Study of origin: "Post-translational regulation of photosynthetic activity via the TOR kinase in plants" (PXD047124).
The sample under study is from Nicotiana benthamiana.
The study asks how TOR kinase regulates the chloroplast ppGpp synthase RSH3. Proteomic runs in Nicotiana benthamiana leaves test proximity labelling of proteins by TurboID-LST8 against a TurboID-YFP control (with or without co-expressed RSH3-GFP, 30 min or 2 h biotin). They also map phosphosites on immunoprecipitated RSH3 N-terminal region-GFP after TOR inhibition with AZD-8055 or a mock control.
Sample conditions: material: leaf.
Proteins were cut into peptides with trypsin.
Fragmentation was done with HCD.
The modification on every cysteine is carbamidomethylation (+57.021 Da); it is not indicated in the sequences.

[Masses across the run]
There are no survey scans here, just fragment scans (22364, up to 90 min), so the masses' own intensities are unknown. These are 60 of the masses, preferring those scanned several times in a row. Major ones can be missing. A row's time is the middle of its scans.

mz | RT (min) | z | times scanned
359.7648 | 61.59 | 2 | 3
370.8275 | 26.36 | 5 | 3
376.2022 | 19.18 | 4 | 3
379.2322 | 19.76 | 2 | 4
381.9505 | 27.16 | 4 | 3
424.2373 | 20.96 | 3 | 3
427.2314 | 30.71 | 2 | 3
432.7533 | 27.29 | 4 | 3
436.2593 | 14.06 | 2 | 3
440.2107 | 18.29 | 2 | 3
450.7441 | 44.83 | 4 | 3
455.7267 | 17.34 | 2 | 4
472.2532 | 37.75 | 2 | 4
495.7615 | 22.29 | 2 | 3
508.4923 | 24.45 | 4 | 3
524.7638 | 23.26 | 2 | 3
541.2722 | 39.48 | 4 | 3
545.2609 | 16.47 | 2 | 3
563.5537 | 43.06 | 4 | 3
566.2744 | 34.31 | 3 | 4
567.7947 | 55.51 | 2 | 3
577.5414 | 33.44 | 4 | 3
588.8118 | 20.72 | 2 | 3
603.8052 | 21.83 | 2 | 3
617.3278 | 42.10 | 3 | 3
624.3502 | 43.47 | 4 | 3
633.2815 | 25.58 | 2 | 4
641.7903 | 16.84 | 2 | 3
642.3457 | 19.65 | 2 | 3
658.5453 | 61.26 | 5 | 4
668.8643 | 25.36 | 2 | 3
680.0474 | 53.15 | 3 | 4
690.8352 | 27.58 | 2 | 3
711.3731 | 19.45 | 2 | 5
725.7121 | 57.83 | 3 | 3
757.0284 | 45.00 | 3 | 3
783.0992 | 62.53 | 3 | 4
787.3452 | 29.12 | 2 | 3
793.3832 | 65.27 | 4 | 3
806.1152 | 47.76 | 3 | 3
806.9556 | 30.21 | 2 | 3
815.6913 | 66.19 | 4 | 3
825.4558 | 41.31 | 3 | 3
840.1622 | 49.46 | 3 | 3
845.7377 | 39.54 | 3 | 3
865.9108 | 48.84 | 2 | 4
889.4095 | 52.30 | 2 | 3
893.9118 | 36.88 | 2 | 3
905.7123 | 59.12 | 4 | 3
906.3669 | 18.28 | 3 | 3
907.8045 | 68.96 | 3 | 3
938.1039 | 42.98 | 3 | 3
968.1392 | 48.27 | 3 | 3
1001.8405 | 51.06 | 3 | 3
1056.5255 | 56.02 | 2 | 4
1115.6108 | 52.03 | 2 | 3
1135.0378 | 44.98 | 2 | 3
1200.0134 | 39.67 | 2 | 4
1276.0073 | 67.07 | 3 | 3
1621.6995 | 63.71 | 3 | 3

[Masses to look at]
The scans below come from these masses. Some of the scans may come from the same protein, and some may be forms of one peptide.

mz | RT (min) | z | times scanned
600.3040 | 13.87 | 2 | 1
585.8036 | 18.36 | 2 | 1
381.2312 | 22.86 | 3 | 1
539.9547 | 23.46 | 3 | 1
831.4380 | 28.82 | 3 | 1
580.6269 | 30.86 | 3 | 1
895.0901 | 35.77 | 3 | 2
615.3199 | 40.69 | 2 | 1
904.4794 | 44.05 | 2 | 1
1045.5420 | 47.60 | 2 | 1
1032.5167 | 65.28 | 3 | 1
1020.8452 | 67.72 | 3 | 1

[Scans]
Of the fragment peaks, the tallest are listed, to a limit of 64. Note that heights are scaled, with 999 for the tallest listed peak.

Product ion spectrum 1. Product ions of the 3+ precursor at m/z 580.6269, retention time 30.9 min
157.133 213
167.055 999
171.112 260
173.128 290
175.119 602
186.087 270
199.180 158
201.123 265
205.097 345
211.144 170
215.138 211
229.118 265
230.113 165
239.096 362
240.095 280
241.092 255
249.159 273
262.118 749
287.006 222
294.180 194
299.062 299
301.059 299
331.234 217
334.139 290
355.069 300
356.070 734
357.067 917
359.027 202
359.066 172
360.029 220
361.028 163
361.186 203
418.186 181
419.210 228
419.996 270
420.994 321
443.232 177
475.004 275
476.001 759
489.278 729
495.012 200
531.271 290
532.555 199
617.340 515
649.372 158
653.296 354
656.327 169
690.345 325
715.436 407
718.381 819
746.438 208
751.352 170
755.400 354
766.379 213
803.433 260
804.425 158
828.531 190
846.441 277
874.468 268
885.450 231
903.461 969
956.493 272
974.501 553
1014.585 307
Ranked matches:
  FNVEYIAGGATQNSIR, 99%
Annotation:
157.133 213 ?
167.055 999 ?
171.112 260 ?
173.128 290 ?
175.119 602 y1
186.087 270 internal AGG
199.180 158 ?
201.123 265 ?
205.097 345 ?
211.144 170 ?
215.138 211 ?
229.118 265 ?
230.113 165 internal GAT
239.096 362 ?
240.095 280 ?
241.092 255 ?
249.159 273 ?
262.118 749 b2
287.006 222 ?
294.180 194 ?
299.062 299 ?
301.059 299 ?
331.234 217 ?
334.139 290 ?
355.069 300 ?
356.070 734 ?
357.067 917 ?
359.027 202 ?
359.066 172 ?
360.029 220 ?
361.028 163 ?
361.186 203 b3
418.186 181 ?
419.210 228 ?
419.996 270 ?
420.994 321 ?
443.232 177 y9-H2O++
475.004 275 ?
476.001 759 ?
489.278 729 y4
495.012 200 ?
531.271 290 ?
532.555 199 ?
617.340 515 y5
649.372 158 ?
653.296 354 b5
656.327 169 ?
690.345 325 y13++
715.436 407 ?
718.381 819 y6
746.438 208 ?
751.352 170 ?
755.400 354 ?
766.379 213 b6
803.433 260 ?
804.425 158 ?
828.531 190 ?
846.441 277 y8
874.468 268 ?
885.450 231 y9-H2O
903.461 969 y9
956.493 272 y10-H2O
974.501 553 y10
1014.585 307 ?

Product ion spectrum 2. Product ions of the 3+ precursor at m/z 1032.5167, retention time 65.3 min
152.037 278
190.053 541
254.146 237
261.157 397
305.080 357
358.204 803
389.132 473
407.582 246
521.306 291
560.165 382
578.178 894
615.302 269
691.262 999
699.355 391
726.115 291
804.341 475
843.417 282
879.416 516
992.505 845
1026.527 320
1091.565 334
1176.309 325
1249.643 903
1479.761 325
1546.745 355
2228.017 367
Ranked matches:
  M[Oxidation]DFEGILLGMGN[Deamidated]PLLDISAVIDQDFLNK, 30%
  M[Oxidation]DFEGILLGMGNPLLDISAVIDQDFLNK picked at isotope +1, 15%
  MDFEGILLGM[Oxidation]GNPLLDISAVIDQDFLNK picked at isotope +1, 10%
  another sequence or form, 45%
Annotation under the best match:
152.037 278 ?
190.053 541 ?
254.146 237 ?
261.157 397 y2
305.080 357 ?
358.204 803 ?
389.132 473 ?
407.582 246 ?
521.306 291 y4
560.165 382 ?
578.178 894 ?
615.302 269 ?
691.262 999 b6-H2O
699.355 391 ?
726.115 291 ?
804.341 475 ?
843.417 282 ?
879.416 516 y7
992.505 845 y8
1026.527 320 precursor-H2O+++
1091.565 334 y9
1176.309 325 ?
1249.643 903 y11
1479.761 325 ?
1546.745 355 ?
2228.017 367 ?

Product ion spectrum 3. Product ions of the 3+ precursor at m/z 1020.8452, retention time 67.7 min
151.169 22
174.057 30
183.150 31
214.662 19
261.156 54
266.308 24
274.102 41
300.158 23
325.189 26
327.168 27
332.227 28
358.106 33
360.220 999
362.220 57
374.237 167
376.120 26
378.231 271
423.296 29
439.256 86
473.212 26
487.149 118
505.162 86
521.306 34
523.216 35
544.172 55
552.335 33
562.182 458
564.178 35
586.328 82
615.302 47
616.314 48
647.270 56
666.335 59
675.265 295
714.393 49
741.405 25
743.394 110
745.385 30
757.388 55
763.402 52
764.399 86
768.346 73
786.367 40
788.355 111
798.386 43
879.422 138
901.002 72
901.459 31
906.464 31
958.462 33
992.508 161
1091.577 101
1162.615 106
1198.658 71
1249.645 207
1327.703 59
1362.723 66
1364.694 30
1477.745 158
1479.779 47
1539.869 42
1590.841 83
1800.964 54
Ranked matches:
  [Acetyl]-MDSEGILLGMGNPLLDISAVIDQDFLNK, 99%
Annotation:
151.169 22 ?
174.057 30 b1
183.150 31 ?
214.662 19 ?
261.156 54 y2
266.308 24 ?
274.102 41 internal SEG
300.158 23 internal EGI
325.189 26 internal NPL
327.168 27 ?
332.227 28 ?
358.106 33 b3-H2O
360.220 999 ?
362.220 57 ?
374.237 167 y3
376.120 26 b3
378.231 271 ?
423.296 29 ?
439.256 86 internal PLLD
473.212 26 ?
487.149 118 b4-H2O
505.162 86 b4
521.306 34 y4
523.216 35 ?
544.172 55 b5-H2O
552.335 33 ?
562.182 458 b5
564.178 35 ?
586.328 82 ?
615.302 47 ?
616.314 48 y11-H2O++
647.270 56 a6
666.335 59 ?
675.265 295 b6
714.393 49 ?
741.405 25 ?
743.394 110 ?
745.385 30 ?
757.388 55 ?
763.402 52 ?
764.399 86 y6
768.346 73 ?
786.367 40 ?
788.355 111 b7
798.386 43 ?
879.422 138 y7
901.002 72 y16++
901.459 31 ?
906.464 31 ?
958.462 33 b9
992.508 161 y8
1091.577 101 y9
1162.615 106 y10
1198.658 71 ?
1249.645 207 y11
1327.703 59 ?
1362.723 66 y12
1364.694 30 ?
1477.745 158 y13
1479.779 47 ?
1539.869 42 ?
1590.841 83 y14
1800.964 54 y16

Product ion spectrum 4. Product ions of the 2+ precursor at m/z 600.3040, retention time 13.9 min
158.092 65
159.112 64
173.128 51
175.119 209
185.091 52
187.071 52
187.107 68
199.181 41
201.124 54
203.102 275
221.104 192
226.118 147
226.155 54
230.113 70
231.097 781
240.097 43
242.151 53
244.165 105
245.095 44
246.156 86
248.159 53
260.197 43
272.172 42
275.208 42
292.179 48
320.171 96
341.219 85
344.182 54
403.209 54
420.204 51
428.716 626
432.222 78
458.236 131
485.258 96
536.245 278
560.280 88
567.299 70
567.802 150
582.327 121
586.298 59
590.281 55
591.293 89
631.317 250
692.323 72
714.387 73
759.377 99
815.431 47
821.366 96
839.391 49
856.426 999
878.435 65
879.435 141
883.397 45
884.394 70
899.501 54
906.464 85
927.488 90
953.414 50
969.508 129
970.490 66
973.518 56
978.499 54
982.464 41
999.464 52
Ranked matches:
  TELPQAQGEAR, 99%
Annotation:
158.092 65 y1-NH3
159.112 64 ?
173.128 51 ?
175.119 209 y1
185.091 52 ?
187.071 52 internal GE
187.107 68 ?
199.181 41 ?
201.124 54 ?
203.102 275 a2
221.104 192 ?
226.118 147 internal PQ
226.155 54 ?
230.113 70 ?
231.097 781 b2
240.097 43 ?
242.151 53 ?
244.165 105 ?
245.095 44 ?
246.156 86 y2
248.159 53 ?
260.197 43 ?
272.172 42 ?
275.208 42 ?
292.179 48 ?
320.171 96 ?
341.219 85 ?
344.182 54 b3
403.209 54 ?
420.204 51 y8-NH3++
428.716 626 y8++
432.222 78 y4
458.236 131 ?
485.258 96 y9++
536.245 278 ?
560.280 88 y5
567.299 70 ?
567.802 150 ?
582.327 121 ?
586.298 59 ?
590.281 55 ?
591.293 89 precursor-H2O++
631.317 250 y6
692.323 72 ?
714.387 73 ?
759.377 99 y7
815.431 47 ?
821.366 96 ?
839.391 49 ?
856.426 999 y8
878.435 65 ?
879.435 141 ?
883.397 45 ?
884.394 70 ?
899.501 54 ?
906.464 85 ?
927.488 90 ?
953.414 50 ?
969.508 129 y9
970.490 66 ?
973.518 56 ?
978.499 54 ?
982.464 41 ?
999.464 52 ?

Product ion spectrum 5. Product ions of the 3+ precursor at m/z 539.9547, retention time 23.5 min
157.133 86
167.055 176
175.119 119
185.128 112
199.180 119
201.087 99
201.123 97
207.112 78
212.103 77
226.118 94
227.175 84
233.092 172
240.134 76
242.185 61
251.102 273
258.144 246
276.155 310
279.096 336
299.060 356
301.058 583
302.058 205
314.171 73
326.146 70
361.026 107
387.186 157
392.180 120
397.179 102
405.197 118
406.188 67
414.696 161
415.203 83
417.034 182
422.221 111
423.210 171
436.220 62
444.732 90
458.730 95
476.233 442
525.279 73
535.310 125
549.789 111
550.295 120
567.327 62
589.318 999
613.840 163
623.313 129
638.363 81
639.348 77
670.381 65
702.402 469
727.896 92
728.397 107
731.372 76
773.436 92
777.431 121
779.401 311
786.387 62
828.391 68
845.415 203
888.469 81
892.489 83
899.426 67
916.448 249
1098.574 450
Ranked matches:
  YDIKPNNAILAEEK, 99%
Annotation:
157.133 86 internal AI-CO
167.055 176 ?
175.119 119 ?
185.128 112 internal AI
199.180 119 internal IL-CO
201.087 99 internal AE
201.123 97 ?
207.112 78 ?
212.103 77 internal PN
226.118 94 ?
227.175 84 internal IL
233.092 172 ?
240.134 76 ?
242.185 61 internal IK
251.102 273 a2
258.144 246 y2-H2O
276.155 310 y2
279.096 336 b2
299.060 356 ?
301.058 583 ?
302.058 205 ?
314.171 73 internal LAE
326.146 70 internal PNN
361.026 107 ?
387.186 157 y3-H2O
392.180 120 b3
397.179 102 internal PNNA
405.197 118 y3
406.188 67 ?
414.696 161 b7-NH3++
415.203 83 ?
417.034 182 ?
422.221 111 ?
423.210 171 b7++
436.220 62 ?
444.732 90 ?
458.730 95 b8++
476.233 442 y4
525.279 73 ?
535.310 125 ?
549.789 111 y10++
550.295 120 y10++ isotope
567.327 62 ?
589.318 999 y5
613.840 163 y11++
623.313 129 ?
638.363 81 ?
639.348 77 ?
670.381 65 y12++
702.402 469 y6
727.896 92 y13++
728.397 107 y13++ isotope
731.372 76 b6
773.436 92 y7
777.431 121 ?
779.401 311 ?
786.387 62 ?
828.391 68 b7-NH3
845.415 203 b7
888.469 81 ?
892.489 83 ?
899.426 67 b8-NH3
916.448 249 b8
1098.574 450 y10

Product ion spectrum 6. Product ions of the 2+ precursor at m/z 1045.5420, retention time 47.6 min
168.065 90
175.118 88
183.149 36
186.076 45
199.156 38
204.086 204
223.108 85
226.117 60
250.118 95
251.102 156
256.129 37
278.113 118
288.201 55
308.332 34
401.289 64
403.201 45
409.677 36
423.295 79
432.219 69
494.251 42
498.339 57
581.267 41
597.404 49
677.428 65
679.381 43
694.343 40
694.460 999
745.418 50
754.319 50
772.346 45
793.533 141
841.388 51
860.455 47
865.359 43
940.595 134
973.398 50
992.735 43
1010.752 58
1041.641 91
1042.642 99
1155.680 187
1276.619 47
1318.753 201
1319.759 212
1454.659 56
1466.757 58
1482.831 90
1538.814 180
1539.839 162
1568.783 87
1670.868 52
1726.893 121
Ranked matches:
  SYIGMGYYNTFVPPVILR, 99%
Annotation:
168.065 90 ?
175.118 88 y1
183.149 36 ?
186.076 45 ?
199.156 38 ?
204.086 204 ?
223.108 85 a2
226.117 60 ?
250.118 95 internal YN-CO
251.102 156 b2
256.129 37 ?
278.113 118 internal YN
288.201 55 y2
308.332 34 ?
401.289 64 y3
403.201 45 b4-H2O
409.677 36 ?
423.295 79 internal PVIL
432.219 69 ?
494.251 42 ?
498.339 57 ?
581.267 41 ?
597.404 49 y5
677.428 65 y6-NH3
679.381 43 ?
694.343 40 ?
694.460 999 y6
745.418 50 ?
754.319 50 b7-H2O
772.346 45 b7
793.533 141 y7
841.388 51 ?
860.455 47 ?
865.359 43 ?
940.595 134 y8
973.398 50 ?
992.735 43 ?
1010.752 58 ?
1041.641 91 y9
1042.642 99 y9 isotope
1155.680 187 y10
1276.619 47 ?
1318.753 201 y11
1319.759 212 y11 isotope
1454.659 56 ?
1466.757 58 ?
1482.831 90 ?
1538.814 180 y13
1539.839 162 ?
1568.783 87 ?
1670.868 52 ?
1726.893 121 y15

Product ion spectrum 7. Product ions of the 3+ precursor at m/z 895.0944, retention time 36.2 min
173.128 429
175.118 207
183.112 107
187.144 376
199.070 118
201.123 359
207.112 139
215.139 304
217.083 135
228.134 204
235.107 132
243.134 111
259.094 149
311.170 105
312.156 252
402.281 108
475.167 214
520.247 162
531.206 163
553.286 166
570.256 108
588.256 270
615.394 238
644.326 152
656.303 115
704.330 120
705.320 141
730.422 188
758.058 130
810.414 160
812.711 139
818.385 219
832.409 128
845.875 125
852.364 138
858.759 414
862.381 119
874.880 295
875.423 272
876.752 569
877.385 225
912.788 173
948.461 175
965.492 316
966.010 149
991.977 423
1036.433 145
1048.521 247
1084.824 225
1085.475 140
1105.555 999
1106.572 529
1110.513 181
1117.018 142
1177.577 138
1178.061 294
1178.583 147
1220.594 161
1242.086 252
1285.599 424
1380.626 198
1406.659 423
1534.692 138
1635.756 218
Ranked matches:
  ISEEEISFLTQGEDPYDDNVVRK, 99%
Annotation:
173.128 429 a2
175.118 207 ?
183.112 107 b2-H2O
187.144 376 internal LT-CO
199.070 118 internal SE-H2O
201.123 359 b2
207.112 139 internal SF-CO
215.139 304 internal LT
217.083 135 internal SE
228.134 204 ?
235.107 132 internal SF
243.134 111 internal EI
259.094 149 internal EE
311.170 105 ?
312.156 252 b3-H2O
402.281 108 y3
475.167 214 internal SEEE
520.247 162 ?
531.206 163 ?
553.286 166 y9++
570.256 108 ?
588.256 270 b5
615.394 238 y5
644.326 152 ?
656.303 115 ?
704.330 120 ?
705.320 141 ?
730.422 188 y6
758.058 130 ?
810.414 160 ?
812.711 139 ?
818.385 219 y14++
832.409 128 ?
845.875 125 ?
852.364 138 ?
858.759 414 ?
862.381 119 ?
874.880 295 ?
875.423 272 ?
876.752 569 ?
877.385 225 ?
912.788 173 ?
948.461 175 y16++
965.492 316 ?
966.010 149 ?
991.977 423 y17++
1036.433 145 ?
1048.521 247 b9
1084.824 225 ?
1085.475 140 ?
1105.555 999 y9
1106.572 529 ?
1110.513 181 ?
1117.018 142 ?
1177.577 138 y20++
1178.061 294 ?
1178.583 147 ?
1220.594 161 y10
1242.086 252 y21++
1285.599 424 y22++
1380.626 198 ?
1406.659 423 y12
1534.692 138 ?
1635.756 218 y14

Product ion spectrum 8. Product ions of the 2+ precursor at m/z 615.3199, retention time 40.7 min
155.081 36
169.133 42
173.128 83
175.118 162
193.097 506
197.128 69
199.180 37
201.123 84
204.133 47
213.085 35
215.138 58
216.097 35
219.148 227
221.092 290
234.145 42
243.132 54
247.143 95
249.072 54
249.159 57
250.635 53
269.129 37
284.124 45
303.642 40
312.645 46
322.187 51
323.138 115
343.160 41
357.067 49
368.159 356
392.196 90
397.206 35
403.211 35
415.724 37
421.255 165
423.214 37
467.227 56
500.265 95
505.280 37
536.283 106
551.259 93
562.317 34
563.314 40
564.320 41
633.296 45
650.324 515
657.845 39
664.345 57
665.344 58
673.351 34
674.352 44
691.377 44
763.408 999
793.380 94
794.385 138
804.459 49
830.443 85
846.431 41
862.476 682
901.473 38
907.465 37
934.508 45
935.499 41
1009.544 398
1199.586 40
Ranked matches:
  GYFVLNDVFR, 99%
Annotation:
155.081 36 ?
169.133 42 ?
173.128 83 ?
175.118 162 y1
193.097 506 a2
197.128 69 ?
199.180 37 ?
201.123 84 ?
204.133 47 ?
213.085 35 ?
215.138 58 ?
216.097 35 ?
219.148 227 internal FV-CO
221.092 290 b2
234.145 42 ?
243.132 54 ?
247.143 95 internal FV
249.072 54 ?
249.159 57 ?
250.635 53 ?
269.129 37 ?
284.124 45 ?
303.642 40 ?
312.645 46 ?
322.187 51 y2
323.138 115 ?
343.160 41 internal LND
357.067 49 ?
368.159 356 b3
392.196 90 ?
397.206 35 ?
403.211 35 ?
415.724 37 ?
421.255 165 y3
423.214 37 ?
467.227 56 b4
500.265 95 ?
505.280 37 y8++
536.283 106 y4
551.259 93 ?
562.317 34 ?
563.314 40 ?
564.320 41 ?
633.296 45 y5-NH3
650.324 515 y5
657.845 39 ?
664.345 57 ?
665.344 58 ?
673.351 34 ?
674.352 44 ?
691.377 44 ?
763.408 999 y6
793.380 94 ?
794.385 138 ?
804.459 49 ?
830.443 85 ?
846.431 41 ?
862.476 682 y7
901.473 38 ?
907.465 37 ?
934.508 45 ?
935.499 41 ?
1009.544 398 y8
1199.586 40 ?

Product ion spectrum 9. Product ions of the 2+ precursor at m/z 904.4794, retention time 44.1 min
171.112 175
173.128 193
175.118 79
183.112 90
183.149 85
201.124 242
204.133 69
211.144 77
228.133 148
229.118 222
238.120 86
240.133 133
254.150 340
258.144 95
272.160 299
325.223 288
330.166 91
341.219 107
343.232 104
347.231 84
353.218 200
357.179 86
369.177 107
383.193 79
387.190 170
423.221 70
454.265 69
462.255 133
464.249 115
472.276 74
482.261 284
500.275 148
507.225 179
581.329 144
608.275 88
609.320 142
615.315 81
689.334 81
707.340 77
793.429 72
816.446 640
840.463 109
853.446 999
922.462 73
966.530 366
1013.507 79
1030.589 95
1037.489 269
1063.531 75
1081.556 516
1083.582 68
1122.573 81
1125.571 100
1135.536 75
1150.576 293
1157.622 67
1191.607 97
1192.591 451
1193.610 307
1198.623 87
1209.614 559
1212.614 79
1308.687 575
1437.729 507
Ranked matches:
  LGTVEVQDLPFFDTVK, 50%
  IGTVEVQDLPFFDTVK, 50%
Annotation under the best match:
171.112 175 b2
173.128 193 internal TV-CO
175.118 79 ?
183.112 90 internal TV-H2O
183.149 85 internal LP-CO
201.124 242 internal TV
204.133 69 ?
211.144 77 internal LP
228.133 148 internal VQ
229.118 222 internal VE
238.120 86 ?
240.133 133 internal GTV-H2O
254.150 340 b3-H2O
258.144 95 internal GTV
272.160 299 b3
325.223 288 ?
330.166 91 internal TVE
341.219 107 ?
343.232 104 ?
347.231 84 y3
353.218 200 b4-H2O
357.179 86 internal EVQ
369.177 107 ?
383.193 79 ?
387.190 170 internal GTVE
423.221 70 ?
454.265 69 ?
462.255 133 y4
464.249 115 ?
472.276 74 a5
482.261 284 b5-H2O
500.275 148 b5
507.225 179 internal PFFD
581.329 144 b6-H2O
608.275 88 internal PFFDT
609.320 142 y5
615.315 81 ?
689.334 81 ?
707.340 77 internal PFFDTV
793.429 72 ?
816.446 640 ?
840.463 109 ?
853.446 999 y7
922.462 73 ?
966.530 366 y8
1013.507 79 ?
1030.589 95 ?
1037.489 269 ?
1063.531 75 y9-H2O
1081.556 516 y9
1083.582 68 ?
1122.573 81 ?
1125.571 100 ?
1135.536 75 ?
1150.576 293 ?
1157.622 67 ?
1191.607 97 y10-H2O
1192.591 451 y10-NH3
1193.610 307 ?
1198.623 87 ?
1209.614 559 y10
1212.614 79 ?
1308.687 575 y11
1437.729 507 y12

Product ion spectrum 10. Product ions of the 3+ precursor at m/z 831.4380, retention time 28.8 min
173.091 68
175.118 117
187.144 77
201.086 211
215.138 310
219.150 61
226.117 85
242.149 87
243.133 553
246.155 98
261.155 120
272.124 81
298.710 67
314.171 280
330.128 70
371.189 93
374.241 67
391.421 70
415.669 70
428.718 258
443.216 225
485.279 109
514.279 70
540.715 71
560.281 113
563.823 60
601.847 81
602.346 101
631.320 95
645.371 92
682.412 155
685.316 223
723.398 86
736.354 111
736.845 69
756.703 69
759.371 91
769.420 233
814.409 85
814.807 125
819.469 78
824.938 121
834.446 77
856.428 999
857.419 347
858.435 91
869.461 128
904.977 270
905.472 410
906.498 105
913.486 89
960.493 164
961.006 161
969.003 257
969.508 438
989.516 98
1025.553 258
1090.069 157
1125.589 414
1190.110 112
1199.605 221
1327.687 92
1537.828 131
Relative to scan 4, this peptide measures about 1292.70 Da heavier. Shared peaks include scan 4's y1, y2, y5, y6, y7, y8, y8++ and y9.
Ranked matches:
  IEAELQAAEPIKTELPQAQGEAR, 99%
Annotation:
173.091 68 internal EA-CO
175.118 117 y1
187.144 77 ?
201.086 211 internal EA
215.138 310 a2
219.150 61 ?
226.117 85 internal PQ
242.149 87 internal LQ
243.133 553 b2
246.155 98 y2
261.155 120 ?
272.124 81 internal AAE
298.710 67 ?
314.171 280 b3
330.128 70 internal EAE
371.189 93 y7-H2O++
374.241 67 ?
391.421 70 ?
415.669 70 ?
428.718 258 y8++
443.216 225 b4
485.279 109 ?
514.279 70 ?
540.715 71 ?
560.281 113 y5
563.823 60 ?
601.847 81 ?
602.346 101 ?
631.320 95 y6
645.371 92 ?
682.412 155 internal PIKTEL
685.316 223 ?
723.398 86 ?
736.354 111 ?
736.845 69 ?
756.703 69 ?
759.371 91 y7
769.420 233 y14++
814.409 85 ?
814.807 125 ?
819.469 78 ?
824.938 121 y15-H2O++
834.446 77 ?
856.428 999 y8
857.419 347 ?
858.435 91 ?
869.461 128 y16++
904.977 270 y17++
905.472 410 y17++ isotope
906.498 105 ?
913.486 89 ?
960.493 164 y18-NH3++
961.006 161 ?
969.003 257 y18++
969.508 438 y9
989.516 98 ?
1025.553 258 y19++
1090.069 157 y20++
1125.589 414 y21++
1190.110 112 y22++
1199.605 221 y11
1327.687 92 y12
1537.828 131 y14

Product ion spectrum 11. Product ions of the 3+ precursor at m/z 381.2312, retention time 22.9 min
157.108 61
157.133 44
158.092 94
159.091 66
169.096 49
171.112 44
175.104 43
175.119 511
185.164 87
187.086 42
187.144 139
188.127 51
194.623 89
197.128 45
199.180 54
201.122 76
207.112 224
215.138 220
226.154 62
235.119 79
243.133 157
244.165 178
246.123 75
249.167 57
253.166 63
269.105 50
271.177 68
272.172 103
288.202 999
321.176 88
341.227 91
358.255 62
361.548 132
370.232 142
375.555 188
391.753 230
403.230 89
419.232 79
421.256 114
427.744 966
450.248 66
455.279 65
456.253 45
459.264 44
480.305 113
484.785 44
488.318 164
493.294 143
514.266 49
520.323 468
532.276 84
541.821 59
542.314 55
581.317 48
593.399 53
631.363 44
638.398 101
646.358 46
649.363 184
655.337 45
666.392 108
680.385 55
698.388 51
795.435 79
Ranked matches:
  RLARLEDLR, 50%
  RLARLDELR, 20%
  another sequence or form, 30%
Annotation under the best match:
157.108 61 y1-H2O
157.133 44 ?
158.092 94 y1-NH3
159.091 66 ?
169.096 49 ?
171.112 44 ?
175.104 43 ?
175.119 511 y1
185.164 87 ?
187.086 42 ?
187.144 139 ?
188.127 51 ?
194.623 89 ?
197.128 45 ?
199.180 54 ?
201.122 76 ?
207.112 224 ?
215.138 220 internal LE-CO
226.154 62 ?
235.119 79 ?
243.133 157 internal LE
244.165 178 ?
246.123 75 ?
249.167 57 b4++
253.166 63 b2-NH3
269.105 50 ?
271.177 68 y2-NH3
272.172 103 ?
288.202 999 y2
321.176 88 ?
341.227 91 b3
358.255 62 ?
361.548 132 ?
370.232 142 b6++
375.555 188 precursor-NH3+++
391.753 230 ?
403.230 89 y3
419.232 79 b7-NH3++
421.256 114 ?
427.744 966 b7++
450.248 66 ?
455.279 65 ?
456.253 45 ?
459.264 44 ?
480.305 113 b4-NH3
484.785 44 ?
488.318 164 ?
493.294 143 y8++
514.266 49 y4-H2O
520.323 468 ?
532.276 84 y4
541.821 59 ?
542.314 55 ?
581.317 48 ?
593.399 53 ?
631.363 44 ?
638.398 101 ?
646.358 46 ?
649.363 184 ?
655.337 45 ?
666.392 108 ?
680.385 55 ?
698.388 51 ?
795.435 79 ?

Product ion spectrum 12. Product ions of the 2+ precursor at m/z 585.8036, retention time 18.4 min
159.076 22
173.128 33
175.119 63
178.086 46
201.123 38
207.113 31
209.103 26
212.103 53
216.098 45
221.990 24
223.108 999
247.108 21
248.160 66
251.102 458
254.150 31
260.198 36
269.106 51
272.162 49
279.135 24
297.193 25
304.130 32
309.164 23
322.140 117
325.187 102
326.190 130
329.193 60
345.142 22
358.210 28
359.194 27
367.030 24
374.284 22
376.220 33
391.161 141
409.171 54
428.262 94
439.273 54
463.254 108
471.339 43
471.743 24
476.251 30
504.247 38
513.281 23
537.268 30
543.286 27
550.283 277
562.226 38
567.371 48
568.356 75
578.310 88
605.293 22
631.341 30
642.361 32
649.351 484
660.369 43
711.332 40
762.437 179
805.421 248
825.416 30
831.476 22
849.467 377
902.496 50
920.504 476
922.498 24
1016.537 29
Ranked matches:
  SYASIVSSQTK, 99%
Annotation:
159.076 22 internal AS
173.128 33 internal SI-CO
175.119 63 ?
178.086 46 ?
201.123 38 internal SI
207.113 31 ?
209.103 26 ?
212.103 53 ?
216.098 45 internal SQ
221.990 24 ?
223.108 999 a2
247.108 21 ?
248.160 66 y2
251.102 458 b2
254.150 31 internal ASI-H2O
260.198 36 ?
269.106 51 ?
272.162 49 internal ASI
279.135 24 ?
297.193 25 ?
304.130 32 b3-H2O
309.164 23 ?
322.140 117 b3
325.187 102 ?
326.190 130 ?
329.193 60 ?
345.142 22 ?
358.210 28 y3-H2O
359.194 27 y3-NH3
367.030 24 ?
374.284 22 ?
376.220 33 y3
391.161 141 b4-H2O
409.171 54 b4
428.262 94 ?
439.273 54 ?
463.254 108 y4
471.339 43 ?
471.743 24 ?
476.251 30 ?
504.247 38 b5-H2O
513.281 23 ?
537.268 30 ?
543.286 27 ?
550.283 277 y5
562.226 38 ?
567.371 48 ?
568.356 75 ?
578.310 88 ?
605.293 22 ?
631.341 30 y6-H2O
642.361 32 ?
649.351 484 y6
660.369 43 ?
711.332 40 ?
762.437 179 y7
805.421 248 ?
825.416 30 ?
831.476 22 ?
849.467 377 y8
902.496 50 y9-H2O
920.504 476 y9
922.498 24 ?
1016.537 29 ?

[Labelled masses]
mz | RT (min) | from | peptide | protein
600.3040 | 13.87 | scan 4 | TELPQAQGEAR | Protein FLX-like 2 (A0A1U7WZN3)
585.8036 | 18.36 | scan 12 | SYASIVSSQTK | Ras GTPase-activating protein-binding protein 2 (A0A1U7VHZ2)
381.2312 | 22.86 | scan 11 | RLARLEDLR (uncertain) | -
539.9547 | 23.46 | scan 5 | YDIKPNNAILAEEK | Adenosine kinase (A0A1U7X455)
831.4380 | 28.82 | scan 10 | IEAELQAAEPIKTELPQAQGEAR | Protein FLX-like 2 (A0A1U7WZN3)
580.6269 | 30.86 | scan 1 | FNVEYIAGGATQNSIR | Adenosine kinase (A0A1U7X455)
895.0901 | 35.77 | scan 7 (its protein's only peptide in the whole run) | ISEEEISFLTQGEDPYDDNVVRK | fructokinase (A0A1U7WAR5) (rests on one peptide)
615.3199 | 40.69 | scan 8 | GYFVLNDVFR | Ras GTPase-activating protein-binding protein 2 (A0A1U7VHZ2)
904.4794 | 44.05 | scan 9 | LGTVEVQDLPFFDTVK (I or L uncertain) | Glycine cleavage system P protein (A0A1S3Z4R3)
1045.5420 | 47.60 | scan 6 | SYIGMGYYNTFVPPVILR | Glycine cleavage system P protein (A0A1S3Z4R3)
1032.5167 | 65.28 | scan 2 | M[Oxidation]DFEGILLGMGN[Deamidated]PLLDISAVIDQDFLNK (only a guess) | Adenosine kinase (A0A1U7X455), if the peptide is right
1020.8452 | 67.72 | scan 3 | [Acetyl]-MDSEGILLGMGNPLLDISAVIDQDFLNK | a variant or close relative of Adenosine kinase (A0A1U7X455)

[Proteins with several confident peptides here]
- Scans 1, 3 and 5: 3 peptides of Adenosine kinase (LOC104230519, A0A1U7X455, Nicotiana sylvestris) or of its close relatives. Scan 2 may belong here too.
- Scans 4 and 10: 2 peptides of Protein FLX-like 2 (LOC104228826, A0A1U7WZN3, Nicotiana sylvestris). These scans cover residues 128-150 of its 457 residues.
- Scans 6 and 9: 2 peptides of Glycine cleavage system P protein (LOC107783010, A0A1S3Z4R3, Nicotiana tabacum). These scans cover residues 157-174 and 452-467 of its 1046 residues.
- Scans 8 and 12: 2 peptides of Ras GTPase-activating protein-binding protein 2 (LOC104216214, A0A1U7VHZ2, Nicotiana sylvestris). These scans cover residues 120-129 and 234-244 of its 461 residues.